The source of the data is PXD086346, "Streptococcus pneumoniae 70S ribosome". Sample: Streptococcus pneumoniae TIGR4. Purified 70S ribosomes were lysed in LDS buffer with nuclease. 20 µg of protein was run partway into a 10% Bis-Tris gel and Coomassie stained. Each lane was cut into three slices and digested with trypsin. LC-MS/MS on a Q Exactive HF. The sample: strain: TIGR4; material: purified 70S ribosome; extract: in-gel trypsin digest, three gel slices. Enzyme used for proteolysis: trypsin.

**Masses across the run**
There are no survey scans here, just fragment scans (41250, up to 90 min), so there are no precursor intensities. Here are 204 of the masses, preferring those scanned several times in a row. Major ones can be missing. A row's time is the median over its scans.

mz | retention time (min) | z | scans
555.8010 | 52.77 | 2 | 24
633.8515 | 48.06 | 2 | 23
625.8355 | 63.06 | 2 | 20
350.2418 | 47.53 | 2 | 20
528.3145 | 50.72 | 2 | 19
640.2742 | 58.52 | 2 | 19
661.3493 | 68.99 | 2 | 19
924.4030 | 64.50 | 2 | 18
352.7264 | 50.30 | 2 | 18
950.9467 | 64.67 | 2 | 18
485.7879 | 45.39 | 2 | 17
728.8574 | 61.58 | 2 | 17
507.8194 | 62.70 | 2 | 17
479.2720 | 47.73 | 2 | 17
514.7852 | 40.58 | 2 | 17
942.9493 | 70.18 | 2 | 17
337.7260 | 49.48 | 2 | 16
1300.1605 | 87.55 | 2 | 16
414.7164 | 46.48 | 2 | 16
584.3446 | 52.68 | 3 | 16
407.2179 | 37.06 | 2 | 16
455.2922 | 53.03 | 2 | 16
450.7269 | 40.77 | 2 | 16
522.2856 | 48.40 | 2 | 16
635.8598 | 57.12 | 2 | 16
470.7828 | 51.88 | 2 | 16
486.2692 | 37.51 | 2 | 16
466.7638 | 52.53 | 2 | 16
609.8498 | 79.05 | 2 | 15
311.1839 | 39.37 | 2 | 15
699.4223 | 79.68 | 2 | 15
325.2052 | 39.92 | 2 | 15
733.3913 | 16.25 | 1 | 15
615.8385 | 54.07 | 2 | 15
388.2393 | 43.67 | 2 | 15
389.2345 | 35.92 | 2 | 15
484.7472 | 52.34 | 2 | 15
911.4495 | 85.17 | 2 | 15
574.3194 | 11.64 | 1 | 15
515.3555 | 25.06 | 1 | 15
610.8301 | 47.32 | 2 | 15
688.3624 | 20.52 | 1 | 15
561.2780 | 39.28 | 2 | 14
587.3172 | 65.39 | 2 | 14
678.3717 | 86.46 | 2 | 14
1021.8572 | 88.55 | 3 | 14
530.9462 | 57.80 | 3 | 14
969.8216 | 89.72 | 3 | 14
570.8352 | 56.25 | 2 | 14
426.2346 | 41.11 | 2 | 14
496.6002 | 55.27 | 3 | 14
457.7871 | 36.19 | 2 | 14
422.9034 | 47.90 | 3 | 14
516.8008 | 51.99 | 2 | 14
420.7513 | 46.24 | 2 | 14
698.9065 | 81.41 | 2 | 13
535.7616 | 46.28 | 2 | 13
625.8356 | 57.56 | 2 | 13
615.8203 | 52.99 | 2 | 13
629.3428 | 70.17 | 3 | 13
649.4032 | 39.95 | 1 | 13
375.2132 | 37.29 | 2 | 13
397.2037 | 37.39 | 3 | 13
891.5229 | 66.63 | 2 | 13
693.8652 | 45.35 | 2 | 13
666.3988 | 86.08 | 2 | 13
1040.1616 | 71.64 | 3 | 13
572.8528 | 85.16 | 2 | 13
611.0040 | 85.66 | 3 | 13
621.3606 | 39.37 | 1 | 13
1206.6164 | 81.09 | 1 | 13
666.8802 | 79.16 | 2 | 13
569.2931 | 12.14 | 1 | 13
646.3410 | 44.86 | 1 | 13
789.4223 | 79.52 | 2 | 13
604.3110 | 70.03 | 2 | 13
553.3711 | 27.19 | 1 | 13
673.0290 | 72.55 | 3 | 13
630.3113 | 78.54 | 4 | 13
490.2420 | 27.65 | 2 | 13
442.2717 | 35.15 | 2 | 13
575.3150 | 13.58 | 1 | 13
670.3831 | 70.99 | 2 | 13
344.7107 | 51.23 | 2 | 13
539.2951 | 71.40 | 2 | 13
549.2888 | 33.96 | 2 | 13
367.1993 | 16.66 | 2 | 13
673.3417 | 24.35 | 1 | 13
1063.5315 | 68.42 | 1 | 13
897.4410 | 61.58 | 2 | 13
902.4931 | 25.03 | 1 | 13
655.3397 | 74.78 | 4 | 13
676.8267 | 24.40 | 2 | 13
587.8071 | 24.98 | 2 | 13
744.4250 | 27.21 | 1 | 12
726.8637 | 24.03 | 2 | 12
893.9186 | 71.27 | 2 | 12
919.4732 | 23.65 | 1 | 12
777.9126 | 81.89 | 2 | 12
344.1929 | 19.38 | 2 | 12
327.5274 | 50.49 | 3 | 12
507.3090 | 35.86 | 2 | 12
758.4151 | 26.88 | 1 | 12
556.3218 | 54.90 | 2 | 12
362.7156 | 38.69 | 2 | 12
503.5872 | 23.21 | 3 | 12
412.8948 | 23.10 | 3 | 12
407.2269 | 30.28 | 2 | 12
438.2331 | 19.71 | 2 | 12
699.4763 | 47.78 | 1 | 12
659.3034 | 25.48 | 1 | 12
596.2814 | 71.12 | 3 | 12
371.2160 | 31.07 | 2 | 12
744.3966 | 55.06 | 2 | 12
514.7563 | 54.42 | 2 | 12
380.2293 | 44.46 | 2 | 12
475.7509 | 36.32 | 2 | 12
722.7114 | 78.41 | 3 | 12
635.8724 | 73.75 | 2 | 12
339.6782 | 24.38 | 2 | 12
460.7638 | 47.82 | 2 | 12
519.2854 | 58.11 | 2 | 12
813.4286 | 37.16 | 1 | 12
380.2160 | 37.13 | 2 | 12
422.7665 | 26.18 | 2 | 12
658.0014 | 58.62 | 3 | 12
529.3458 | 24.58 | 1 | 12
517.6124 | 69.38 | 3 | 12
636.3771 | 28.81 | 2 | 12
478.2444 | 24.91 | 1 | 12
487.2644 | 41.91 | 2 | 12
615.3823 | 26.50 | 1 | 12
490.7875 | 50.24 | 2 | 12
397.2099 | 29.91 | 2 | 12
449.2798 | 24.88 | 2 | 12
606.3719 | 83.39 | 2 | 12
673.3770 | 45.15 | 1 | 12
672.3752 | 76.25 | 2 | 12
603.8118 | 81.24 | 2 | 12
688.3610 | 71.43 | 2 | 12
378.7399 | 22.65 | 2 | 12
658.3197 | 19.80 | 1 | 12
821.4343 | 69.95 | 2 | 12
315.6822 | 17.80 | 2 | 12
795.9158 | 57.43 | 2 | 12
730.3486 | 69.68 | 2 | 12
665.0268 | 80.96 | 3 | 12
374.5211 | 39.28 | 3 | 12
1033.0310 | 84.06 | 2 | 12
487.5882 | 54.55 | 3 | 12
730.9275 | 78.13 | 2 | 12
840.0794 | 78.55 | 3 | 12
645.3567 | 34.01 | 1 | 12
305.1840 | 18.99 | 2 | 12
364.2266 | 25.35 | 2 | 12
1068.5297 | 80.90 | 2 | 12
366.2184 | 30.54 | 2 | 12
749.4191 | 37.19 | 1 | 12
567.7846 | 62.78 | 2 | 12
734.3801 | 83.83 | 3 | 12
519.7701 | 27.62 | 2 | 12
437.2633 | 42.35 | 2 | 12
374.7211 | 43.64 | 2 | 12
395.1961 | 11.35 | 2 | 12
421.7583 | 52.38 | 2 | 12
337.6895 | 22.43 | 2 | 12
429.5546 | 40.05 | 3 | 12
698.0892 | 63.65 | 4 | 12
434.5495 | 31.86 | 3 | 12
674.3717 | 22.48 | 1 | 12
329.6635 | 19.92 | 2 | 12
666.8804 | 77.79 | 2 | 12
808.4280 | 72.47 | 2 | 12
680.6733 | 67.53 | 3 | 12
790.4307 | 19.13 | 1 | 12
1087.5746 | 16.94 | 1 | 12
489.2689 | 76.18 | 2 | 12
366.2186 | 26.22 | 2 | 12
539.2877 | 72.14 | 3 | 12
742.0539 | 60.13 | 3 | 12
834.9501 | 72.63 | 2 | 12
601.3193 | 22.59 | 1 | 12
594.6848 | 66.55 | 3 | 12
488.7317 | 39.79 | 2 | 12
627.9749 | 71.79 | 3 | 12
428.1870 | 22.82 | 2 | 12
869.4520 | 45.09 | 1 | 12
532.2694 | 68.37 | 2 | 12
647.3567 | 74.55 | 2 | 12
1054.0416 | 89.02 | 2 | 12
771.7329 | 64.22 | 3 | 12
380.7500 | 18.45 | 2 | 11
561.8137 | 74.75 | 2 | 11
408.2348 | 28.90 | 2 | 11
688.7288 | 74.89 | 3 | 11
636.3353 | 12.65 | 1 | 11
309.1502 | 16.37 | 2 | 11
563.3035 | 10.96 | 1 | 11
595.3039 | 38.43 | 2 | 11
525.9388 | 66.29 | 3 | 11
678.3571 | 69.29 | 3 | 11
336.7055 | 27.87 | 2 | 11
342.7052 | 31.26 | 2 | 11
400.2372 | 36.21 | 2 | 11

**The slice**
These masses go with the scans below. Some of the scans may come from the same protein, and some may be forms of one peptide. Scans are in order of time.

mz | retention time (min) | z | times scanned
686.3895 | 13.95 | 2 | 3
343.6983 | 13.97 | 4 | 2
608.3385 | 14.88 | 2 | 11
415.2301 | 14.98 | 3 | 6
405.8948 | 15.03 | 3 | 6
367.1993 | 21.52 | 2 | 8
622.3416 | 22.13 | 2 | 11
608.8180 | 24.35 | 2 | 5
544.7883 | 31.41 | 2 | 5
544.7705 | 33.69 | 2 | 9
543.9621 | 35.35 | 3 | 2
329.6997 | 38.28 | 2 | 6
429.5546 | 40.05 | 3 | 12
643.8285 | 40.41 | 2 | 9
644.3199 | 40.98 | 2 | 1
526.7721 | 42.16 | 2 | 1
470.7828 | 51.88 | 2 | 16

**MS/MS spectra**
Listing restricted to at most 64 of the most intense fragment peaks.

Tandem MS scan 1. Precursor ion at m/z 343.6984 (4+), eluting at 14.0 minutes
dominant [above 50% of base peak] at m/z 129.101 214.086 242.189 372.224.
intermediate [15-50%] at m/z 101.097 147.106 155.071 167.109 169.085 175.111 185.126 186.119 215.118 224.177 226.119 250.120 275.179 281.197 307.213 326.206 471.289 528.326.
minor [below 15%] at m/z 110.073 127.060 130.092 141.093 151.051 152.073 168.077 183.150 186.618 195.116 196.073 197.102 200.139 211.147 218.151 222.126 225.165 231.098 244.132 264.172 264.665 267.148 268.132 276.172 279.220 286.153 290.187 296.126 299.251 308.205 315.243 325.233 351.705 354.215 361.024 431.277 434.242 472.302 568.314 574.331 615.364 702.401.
Fragment annotation: none made
Sequences that fit: unidentified

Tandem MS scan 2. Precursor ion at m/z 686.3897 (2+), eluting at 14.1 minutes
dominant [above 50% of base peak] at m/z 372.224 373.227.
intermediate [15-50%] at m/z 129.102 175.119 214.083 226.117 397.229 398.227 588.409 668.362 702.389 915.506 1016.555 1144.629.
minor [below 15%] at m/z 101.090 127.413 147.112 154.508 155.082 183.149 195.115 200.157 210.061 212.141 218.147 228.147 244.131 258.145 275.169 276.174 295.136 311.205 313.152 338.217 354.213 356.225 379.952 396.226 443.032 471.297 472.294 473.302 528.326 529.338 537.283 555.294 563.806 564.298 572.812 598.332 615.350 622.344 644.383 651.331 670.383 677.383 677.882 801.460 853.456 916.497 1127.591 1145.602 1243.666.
Fragment annotation: y1 +R = 175.119 | y4 +PQK = 528.326 | y5 +S = 615.350 | y6 +S = 702.389 | y7 +V = 801.460 | y8 +N = 915.506 | y9 +T = 1016.555 | y10 +Q = 1144.629 | y10^2 = 572.812 | y11 +V = 1243.666 | y11^2 = 622.344 | b3 +KVQ = 356.225 | b6 +TNV = 670.383 | y5-17 = 598.332 | y10-17 = 1127.591 | y10-18^2 = 563.806 | y10-17^2 = 564.298 | b3-18 = 338.217 | precursor-18^2 = 677.383 | precursor-17^2 = 677.882 | internal-SPQ = 313.152 | internal-PQK = 354.213
Sequences that fit:
  KVQTNVSSPQKR [almost certain]
Protein: Small ribosomal subunit protein uS12 (rpsL, P0A4A7)

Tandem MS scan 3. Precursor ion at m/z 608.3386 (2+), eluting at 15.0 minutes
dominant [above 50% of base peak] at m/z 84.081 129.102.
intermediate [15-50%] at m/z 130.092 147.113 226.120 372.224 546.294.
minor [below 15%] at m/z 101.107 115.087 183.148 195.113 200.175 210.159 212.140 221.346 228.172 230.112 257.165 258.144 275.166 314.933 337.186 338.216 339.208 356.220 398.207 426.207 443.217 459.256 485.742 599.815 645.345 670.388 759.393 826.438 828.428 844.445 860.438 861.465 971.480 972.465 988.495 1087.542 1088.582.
Compared with scan 2, the neutral mass is about 156.10 Da lighter. Recurring here: that scan's b6. Shifted by that mass: scan 2's y4 to 372.224 (y3 here), y5 to 459.256 (y4 here), y6 to 546.294 (y5 here), y7 to 645.345 (y6 here), y8 to 759.393 (y7 here).
Fragment annotation: y1 +K = 147.113 | y2 +Q = 275.166 | y3 +P = 372.224 | y4 +S = 459.256 | y5 +S = 546.294 | y6 +V = 645.345 | y7 +N = 759.393 | y8 +T = 860.438 | y9 +Q = 988.495 | b2 +KV = 228.172 | b6 = 670.388 | b8 +SS = 844.445 | y1-18 = 129.102 | y2-17 = 258.144 | y9-17 = 971.480 | y9-18^2 = 485.742 | b2-18 = 210.159 | b3-18 = 338.216 | b3-17 = 339.208 | b8-18 = 826.438 | a1 = 101.107 | a2 = 200.175 | precursor-17^2 = 599.815 | internal-PQ = 226.120 | internal-QT = 230.112 | K-17 immonium = 84.081
Sequences that fit:
  KVQTNVSSPQK [almost certain]
Protein: Small ribosomal subunit protein uS12 (rpsL, P0A4A7)

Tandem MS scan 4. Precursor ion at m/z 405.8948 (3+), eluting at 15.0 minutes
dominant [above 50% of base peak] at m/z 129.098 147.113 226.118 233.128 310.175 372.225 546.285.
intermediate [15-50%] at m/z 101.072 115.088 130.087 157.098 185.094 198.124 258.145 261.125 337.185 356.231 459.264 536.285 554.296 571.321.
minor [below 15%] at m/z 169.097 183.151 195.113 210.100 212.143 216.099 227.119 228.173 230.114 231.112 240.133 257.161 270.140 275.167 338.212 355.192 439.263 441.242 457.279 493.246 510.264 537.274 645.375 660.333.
Same neutral mass as scan 3, at another charge and at about the same time. Shared peaks include that scan's b2, y1, y2, y3, y4 and y5.
Fragment annotation: y1 +K = 147.113 | y2 +Q = 275.167 | y3 +P = 372.225 | y4 +S = 459.264 | y5 +S = 546.285 | b2 +KV = 228.173 | b3 +Q = 356.231 | b4 +T = 457.279 | b5 +N = 571.321 | y1-17 = 130.087 | y2-18 = 257.161 | y2-17 = 258.145 | y3-17 = 355.192 | y4-18 = 441.242 | b4-18 = 439.263 | b5-17 = 554.296 | internal-SP-28 = 157.098 | internal-SP = 185.094 | internal-PQ-28 = 198.124 | internal-TN = 216.099 | internal-PQ = 226.118 | internal-QT = 230.114 | Q immonium = 101.072
Sequences that fit:
  KVQTNVSSPQK [almost certain]
Protein: Small ribosomal subunit protein uS12 (rpsL, P0A4A7)

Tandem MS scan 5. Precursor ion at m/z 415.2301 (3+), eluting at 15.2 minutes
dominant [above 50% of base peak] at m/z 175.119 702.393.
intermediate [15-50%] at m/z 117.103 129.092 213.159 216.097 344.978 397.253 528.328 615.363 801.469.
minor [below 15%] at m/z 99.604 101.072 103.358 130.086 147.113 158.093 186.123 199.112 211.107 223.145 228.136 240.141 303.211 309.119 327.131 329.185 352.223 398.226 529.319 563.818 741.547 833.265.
Relative to scan 2, the neutral mass is about 128.10 Da lighter. The peaks in common include that scan's y1, y4, y5, y6 and y7. Shifted by that mass: that scan's b3 to 228.136 (b2 here).
Fragment annotation: y1 +R = 175.119 | y2 +K = 303.211 | y4 +PQ = 528.328 | y5 +S = 615.363 | y6 +S = 702.393 | y7 +V = 801.469 | b2 +VQ = 228.136 | b3 +T = 329.185 | y1-17 = 158.093 | b2-17 = 211.107 | internal-TN = 216.097 | Q immonium = 101.072
Sequences that fit:
  VQTNVSSPQKR [almost certain]
Protein: Small ribosomal subunit protein uS12 (rpsL, P0A4A7)

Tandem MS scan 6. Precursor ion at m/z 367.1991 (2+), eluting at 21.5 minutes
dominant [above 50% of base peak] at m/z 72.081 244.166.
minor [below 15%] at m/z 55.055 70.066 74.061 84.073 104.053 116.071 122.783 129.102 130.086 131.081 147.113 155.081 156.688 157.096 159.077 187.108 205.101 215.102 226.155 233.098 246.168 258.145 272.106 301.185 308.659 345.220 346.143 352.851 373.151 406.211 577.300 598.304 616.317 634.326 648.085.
Fragment annotation: y1 +K = 147.113 | y2 +P = 244.166 | y5 +TMT = 577.300 | y6 +G = 634.326 | b2 +VG = 157.096 | b3 +T = 258.145 | y1-17 = 130.086 | y2-18 = 226.155 | y6-18 = 616.317 | y6-18^2 = 308.659 | a2 = 129.102 | internal-GT-28 = 131.081 | internal-GT = 159.077 | internal-TM-28 = 205.101 | internal-TM = 233.098 | P immonium = 70.066 | V immonium = 72.081 | T immonium = 74.061 | M immonium = 104.053
Sequences that fit:
  VGTMTPK [almost certain]
Protein: Small ribosomal subunit protein uS12 (rpsL, P0A4A7)

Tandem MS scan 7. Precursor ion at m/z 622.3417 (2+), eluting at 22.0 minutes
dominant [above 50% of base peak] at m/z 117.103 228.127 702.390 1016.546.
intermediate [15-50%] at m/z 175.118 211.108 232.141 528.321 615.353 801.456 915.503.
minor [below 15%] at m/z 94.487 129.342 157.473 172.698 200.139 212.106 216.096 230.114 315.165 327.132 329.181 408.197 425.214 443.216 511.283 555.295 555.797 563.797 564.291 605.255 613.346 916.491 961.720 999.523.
Same neutral mass as scan 5, at another charge, but 7 min later. Recurring here: that scan's b3, y1, y4, y5, y6 and y7.
Fragment annotation: y1 +R = 175.118 | y4 +PQK = 528.321 | y5 +S = 615.353 | y6 +S = 702.390 | y7 +V = 801.456 | y8 +N = 915.503 | y9 +T = 1016.546 | b3 +VQT = 329.181 | y9-17 = 999.523 | y10-18^2 = 563.797 | y10-17^2 = 564.291 | b2-17 = 211.108 | b4-18 = 425.214 | a2 = 200.139 | precursor-18^2 = 613.346 | internal-TN = 216.096 | internal-QT = 230.114 | internal-TNV = 315.165
Sequences that fit:
  VQTNVSSPQKR [almost certain]
Protein: Small ribosomal subunit protein uS12 (rpsL, P0A4A7)

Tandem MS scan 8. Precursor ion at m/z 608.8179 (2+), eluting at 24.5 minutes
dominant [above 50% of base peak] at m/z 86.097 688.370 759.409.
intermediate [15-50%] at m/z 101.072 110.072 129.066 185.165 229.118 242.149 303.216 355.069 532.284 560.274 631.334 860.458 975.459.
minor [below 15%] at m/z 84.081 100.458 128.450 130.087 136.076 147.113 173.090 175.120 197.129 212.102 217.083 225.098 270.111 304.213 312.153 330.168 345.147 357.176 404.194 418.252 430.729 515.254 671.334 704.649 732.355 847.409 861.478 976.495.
Fragment annotation: y1 +K = 147.113 | y2 +R = 303.216 | y4 +ND = 532.284 | y6 +GV = 688.370 | y7 +A = 759.409 | y8 +T = 860.458 | y8^2 = 430.729 | b2 +GA = 129.066 | b3 +L = 242.149 | b4 +D = 357.176 | y1-17 = 130.087 | y4-17 = 515.254 | a2 = 101.072 | internal-TA = 173.090 | internal-DT = 217.083 | internal-LD = 229.118 | internal-LDT-18 = 312.153 | internal-LDT = 330.168 | K-17 immonium = 84.081 | L/I immonium = 86.097
Sequences that fit:
  GALDTAGVNDRK [almost certain]
Protein: Small ribosomal subunit protein uS12 (rpsL, P0A4A7)

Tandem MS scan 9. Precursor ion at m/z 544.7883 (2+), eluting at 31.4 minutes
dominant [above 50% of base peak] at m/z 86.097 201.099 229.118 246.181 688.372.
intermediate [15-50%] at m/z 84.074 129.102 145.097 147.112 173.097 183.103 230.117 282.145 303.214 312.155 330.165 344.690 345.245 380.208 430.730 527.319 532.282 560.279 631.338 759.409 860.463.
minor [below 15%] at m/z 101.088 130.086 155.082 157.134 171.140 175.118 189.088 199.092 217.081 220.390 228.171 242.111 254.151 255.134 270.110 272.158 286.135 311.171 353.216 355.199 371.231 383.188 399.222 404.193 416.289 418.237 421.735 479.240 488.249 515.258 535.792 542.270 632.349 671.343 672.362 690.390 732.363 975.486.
Relative to scan 8, this peptide measures about 128.06 Da lighter. The peaks in common include that scan's y1, y2, y4, y6, y7, y8 and y8^2. Moved by the same mass: that scan's b4 to 229.118 (b2 here).
Fragment annotation: y1 +K = 147.112 | y2 +R = 303.214 | y3 +D = 418.237 | y4 +N = 532.282 | y6 +GV = 688.372 | y6^2 = 344.690 | y7 +A = 759.409 | y7^2 = 380.208 | y8 +T = 860.463 | y8^2 = 430.730 | y9 +D = 975.486 | y9^2 = 488.249 | b2 +LD = 229.118 | b3 +T = 330.165 | y1-18 = 129.102 | y1-17 = 130.086 | y4-17 = 515.258 | y9-18^2 = 479.240 | b3-18 = 312.155 | b4-18 = 383.188 | internal-DT-28 = 189.088 | internal-DT = 217.081 | L/I immonium = 86.097
Sequences that fit:
  LDTAGVNDRK [almost certain]
Protein: Small ribosomal subunit protein uS12 (rpsL, P0A4A7)

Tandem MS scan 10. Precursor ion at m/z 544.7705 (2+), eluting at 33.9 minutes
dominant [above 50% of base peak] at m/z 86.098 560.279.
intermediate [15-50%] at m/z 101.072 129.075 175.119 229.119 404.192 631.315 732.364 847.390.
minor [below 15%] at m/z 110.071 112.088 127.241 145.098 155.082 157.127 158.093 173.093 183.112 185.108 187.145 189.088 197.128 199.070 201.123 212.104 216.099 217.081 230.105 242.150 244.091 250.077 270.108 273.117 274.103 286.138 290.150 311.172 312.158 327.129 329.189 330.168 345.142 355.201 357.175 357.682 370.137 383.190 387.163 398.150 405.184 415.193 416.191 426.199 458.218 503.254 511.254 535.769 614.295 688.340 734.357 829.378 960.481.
Against scan 8, the neutral mass is about 128.09 Da lighter. The peaks in common include that scan's b3 and b4. Shifted by that mass: that scan's y2 to 175.119 (y1 here), y4 to 404.192 (y3 here), y6 to 560.279 (y5 here), y7 to 631.315 (y6 here), y8 to 732.364 (y7 here).
Fragment annotation: y1 +R = 175.119 | y2 +D = 290.150 | y3 +N = 404.192 | y4 +V = 503.254 | y5 +G = 560.279 | y6 +A = 631.315 | y7 +T = 732.364 | y8 +D = 847.390 | y9 +L = 960.481 | b3 +GAL = 242.150 | b4 +D = 357.175 | b5 +T = 458.218 | y1-17 = 158.093 | y2-17 = 273.117 | y3-17 = 387.163 | y6-17 = 614.295 | y7-18^2 = 357.682 | y8-18 = 829.378 | y8-18^2 = 415.193 | b6-18 = 511.254 | a2 = 101.072 | precursor-18^2 = 535.769 | internal-TA-28 = 145.098 | internal-TA-18 = 155.082 | internal-TA = 173.093 | internal-DT-28 = 189.088 | internal-DT-18 = 199.070 | internal-LD-28 = 201.123 | internal-DT = 217.081 | internal-LD = 229.119 | internal-LDT-18 = 312.158 | internal-LDT = 330.168 | internal-DTAG = 345.142 | L/I immonium = 86.098 | R-17 immonium = 112.088
Sequences that fit:
  GALDTAGVNDR [almost certain]
Protein: Small ribosomal subunit protein uS12 (rpsL, P0A4A7)

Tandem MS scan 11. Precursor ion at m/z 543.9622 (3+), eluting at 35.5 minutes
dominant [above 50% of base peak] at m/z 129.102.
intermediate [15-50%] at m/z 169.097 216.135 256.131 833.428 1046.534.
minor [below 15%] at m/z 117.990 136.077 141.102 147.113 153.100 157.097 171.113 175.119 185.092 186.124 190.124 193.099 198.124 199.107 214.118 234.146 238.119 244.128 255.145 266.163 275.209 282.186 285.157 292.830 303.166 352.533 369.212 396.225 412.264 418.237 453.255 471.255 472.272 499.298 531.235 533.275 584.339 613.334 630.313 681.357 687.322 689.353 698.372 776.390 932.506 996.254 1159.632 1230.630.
Fragment annotation: y1 +K = 147.113 | y2 +K = 275.209 | y3 +H = 412.264 | y4 +S = 499.298 | y5 +N = 613.334 | y6 +Y = 776.390 | y7 +G = 833.428 | y8 +V = 932.506 | y9 +N = 1046.534 | y10 +L = 1159.632 | b2 +SK = 216.135 | b3 +S = 303.166 | b5 +PA = 471.255 | b6 +L = 584.339 | b7 +N = 698.372 | y1-18 = 129.102 | b2-18 = 198.124 | b2-17 = 199.107 | b3-18 = 285.157 | b7-17 = 681.357 | internal-PA-28 = 141.102 | internal-VG = 157.097 | internal-PA = 169.097 | internal-SP = 185.092 | internal-NV-28 = 186.124 | internal-NV = 214.118 | internal-SPA-18 = 238.119 | internal-SPA = 256.131 | internal-HK = 266.163 | internal-SPAL = 369.212 | internal-PALN = 396.225 | Y immonium = 136.077
Sequences that fit:
  SKSPALNVGYNSHKK [almost certain]
Protein: Small ribosomal subunit protein uS12 (rpsL, P0A4A7)

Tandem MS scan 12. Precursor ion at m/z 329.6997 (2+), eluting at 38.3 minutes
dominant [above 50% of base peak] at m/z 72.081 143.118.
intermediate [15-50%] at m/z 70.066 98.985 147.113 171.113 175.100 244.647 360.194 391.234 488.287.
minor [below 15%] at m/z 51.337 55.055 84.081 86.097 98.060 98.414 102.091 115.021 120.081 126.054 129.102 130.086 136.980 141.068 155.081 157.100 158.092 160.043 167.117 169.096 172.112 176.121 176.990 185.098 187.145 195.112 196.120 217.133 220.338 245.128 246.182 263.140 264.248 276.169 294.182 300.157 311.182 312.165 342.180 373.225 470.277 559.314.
Fragment annotation: none made
Sequences that fit: no reliable match

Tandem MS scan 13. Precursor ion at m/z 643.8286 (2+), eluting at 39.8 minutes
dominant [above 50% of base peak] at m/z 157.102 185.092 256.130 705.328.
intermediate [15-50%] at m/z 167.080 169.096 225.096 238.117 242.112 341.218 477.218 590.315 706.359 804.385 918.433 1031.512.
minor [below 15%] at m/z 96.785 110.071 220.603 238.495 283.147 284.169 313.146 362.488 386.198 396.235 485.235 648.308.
Fragment annotation: y2 +HK = 284.169 | y4 +NS = 485.235 | y5 +Y = 648.308 | y6 +G = 705.328 | y7 +V = 804.385 | y8 +N = 918.433 | y9 +L = 1031.512 | b2 +SP = 185.092 | b3 +A = 256.130 | b2-18 = 167.080 | b3-18 = 238.117 | internal-PA = 169.096 | internal-SH = 225.096 | H immonium = 110.071
Sequences that fit:
  SPALNVGYNSHK [almost certain]
Protein: Small ribosomal subunit protein uS12 (rpsL, P0A4A7)

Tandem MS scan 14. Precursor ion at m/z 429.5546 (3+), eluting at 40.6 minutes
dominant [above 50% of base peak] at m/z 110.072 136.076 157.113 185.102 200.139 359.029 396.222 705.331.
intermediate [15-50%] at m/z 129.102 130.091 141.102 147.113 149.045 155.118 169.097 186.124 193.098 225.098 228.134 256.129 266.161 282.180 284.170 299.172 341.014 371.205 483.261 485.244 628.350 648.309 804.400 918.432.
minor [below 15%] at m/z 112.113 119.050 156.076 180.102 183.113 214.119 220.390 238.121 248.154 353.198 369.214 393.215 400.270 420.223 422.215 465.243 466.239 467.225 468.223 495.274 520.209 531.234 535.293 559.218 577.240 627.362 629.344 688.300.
Same neutral mass as scan 13, in a different charge state. Recurring here: that scan's b3, y2, y4, y5, y6, y7 and y8.
Fragment annotation: y1 +K = 147.113 | y2 +H = 284.170 | y3 +S = 371.205 | y4 +N = 485.244 | y5 +Y = 648.309 | y6 +G = 705.331 | y7 +V = 804.400 | y8 +N = 918.432 | b3 +SPA = 256.129 | b4 +L = 369.214 | b5 +N = 483.261 | y1-18 = 129.102 | y2-18 = 266.161 | y3-18 = 353.198 | y4-17 = 468.223 | y6-17 = 688.300 | b3-18 = 238.121 | b5-18 = 465.243 | b5-17 = 466.239 | a3 = 228.134 | internal-PA-28 = 141.102 | internal-PA = 169.097 | internal-NV-28 = 186.124 | internal-NV = 214.119 | internal-SH = 225.098 | internal-PAL = 282.180 | internal-ALN = 299.172 | internal-PALN = 396.222 | H immonium = 110.072 | Y immonium = 136.076
Sequences that fit:
  SPALNVGYNSHK [almost certain]
Protein: Small ribosomal subunit protein uS12 (rpsL, P0A4A7)

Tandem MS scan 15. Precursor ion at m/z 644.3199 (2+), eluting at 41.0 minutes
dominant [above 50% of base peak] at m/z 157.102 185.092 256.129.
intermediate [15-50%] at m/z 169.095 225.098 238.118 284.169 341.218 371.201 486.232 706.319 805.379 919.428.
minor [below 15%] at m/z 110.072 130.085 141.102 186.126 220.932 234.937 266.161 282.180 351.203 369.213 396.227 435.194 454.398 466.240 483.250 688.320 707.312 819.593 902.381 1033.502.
Relative to scan 13, this peptide measures about 0.98 Da heavier. Recurring here: that scan's b2, b3 and y2. Shifted by that mass: that scan's y6 to 706.319, y7 to 805.379, y8 to 919.428.
Fragment annotation: y2 +HK = 284.169 | y3 +S = 371.201 | y4 +N[Deamidated] = 486.232 | y6 +GY = 706.319 | y7 +V = 805.379 | y8 +N = 919.428 | b2 +SP = 185.092 | b3 +A = 256.129 | b4 +L = 369.213 | b5 +N = 483.250 | y1-17 = 130.085 | y2-18 = 266.161 | b3-18 = 238.118 | b4-18 = 351.203 | a4 = 341.218 | internal-PA-28 = 141.102 | internal-PA = 169.095 | internal-SH = 225.098 | internal-PAL = 282.180 | internal-PALN = 396.227 | H immonium = 110.072
Sequences that fit:
  SPALNVGYN[Deamidated]SHK [almost certain]
Protein: Small ribosomal subunit protein uS12 (rpsL, P0A4A7)

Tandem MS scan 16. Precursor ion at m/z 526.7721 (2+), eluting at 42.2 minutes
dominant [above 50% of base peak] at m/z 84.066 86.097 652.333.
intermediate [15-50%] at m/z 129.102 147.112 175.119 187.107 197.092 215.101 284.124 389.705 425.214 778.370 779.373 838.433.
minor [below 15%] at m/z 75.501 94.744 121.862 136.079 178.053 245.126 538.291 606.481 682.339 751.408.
Fragment annotation: none made
Sequences that fit: no reliable match

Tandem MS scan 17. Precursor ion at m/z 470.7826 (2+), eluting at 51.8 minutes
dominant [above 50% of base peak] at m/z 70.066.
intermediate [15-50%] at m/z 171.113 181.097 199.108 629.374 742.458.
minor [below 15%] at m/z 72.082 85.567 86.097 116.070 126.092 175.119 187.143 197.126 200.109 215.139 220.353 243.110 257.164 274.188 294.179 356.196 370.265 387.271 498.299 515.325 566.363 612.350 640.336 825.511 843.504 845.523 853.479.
Fragment annotation: y1 +R = 175.119 | y2 +V = 274.188 | y3 +L = 387.271 | y4 +Q = 515.325 | y5 +N = 629.374 | y6 +I = 742.458 | y7 +T = 843.504 | b2 +PT = 199.108 | y2-17 = 257.164 | y4-17 = 498.299 | y5-17 = 612.350 | b2-18 = 181.097 | b3-18 = 294.179 | a2 = 171.113 | internal-TI-28 = 187.143 | internal-TI = 215.139 | internal-NQ = 243.110 | internal-INQ = 356.196 | P immonium = 70.066 | V immonium = 72.082 | L/I immonium = 86.097 | b2+i = 200.109
Sequences that fit:
  PTINQLVR [almost certain]
Protein: Small ribosomal subunit protein uS12 (rpsL, P0A4A7)

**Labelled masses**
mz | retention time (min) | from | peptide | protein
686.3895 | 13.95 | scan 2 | KVQTNVSSPQKR | rpsL
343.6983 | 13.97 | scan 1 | no label | -
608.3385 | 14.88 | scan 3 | KVQTNVSSPQK | rpsL
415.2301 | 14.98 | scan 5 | VQTNVSSPQKR | rpsL
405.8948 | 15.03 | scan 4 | KVQTNVSSPQK | rpsL
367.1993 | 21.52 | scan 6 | VGTMTPK | rpsL
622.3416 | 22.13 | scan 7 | VQTNVSSPQKR | rpsL
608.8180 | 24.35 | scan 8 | GALDTAGVNDRK | rpsL
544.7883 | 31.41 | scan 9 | LDTAGVNDRK | rpsL
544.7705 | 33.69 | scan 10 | GALDTAGVNDR | rpsL
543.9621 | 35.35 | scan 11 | SKSPALNVGYNSHKK | rpsL
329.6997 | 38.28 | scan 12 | no label | -
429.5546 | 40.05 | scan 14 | SPALNVGYNSHK | rpsL
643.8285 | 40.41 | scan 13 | SPALNVGYNSHK | rpsL
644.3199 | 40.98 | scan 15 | SPALNVGYN[Deamidated]SHK | rpsL
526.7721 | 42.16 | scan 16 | no label | -
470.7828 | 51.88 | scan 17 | PTINQLVR | rpsL

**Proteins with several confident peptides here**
- Scans 2, 3, 4, 5, 6, 7, 8, 9, 10, 11, 13, 14, 15 and 17: 10 peptides of Small ribosomal subunit protein uS12 (rpsL, P0A4A7). These scans cover residues 2-9, 19-44, 50-56 and 113-124 of its 137 residues.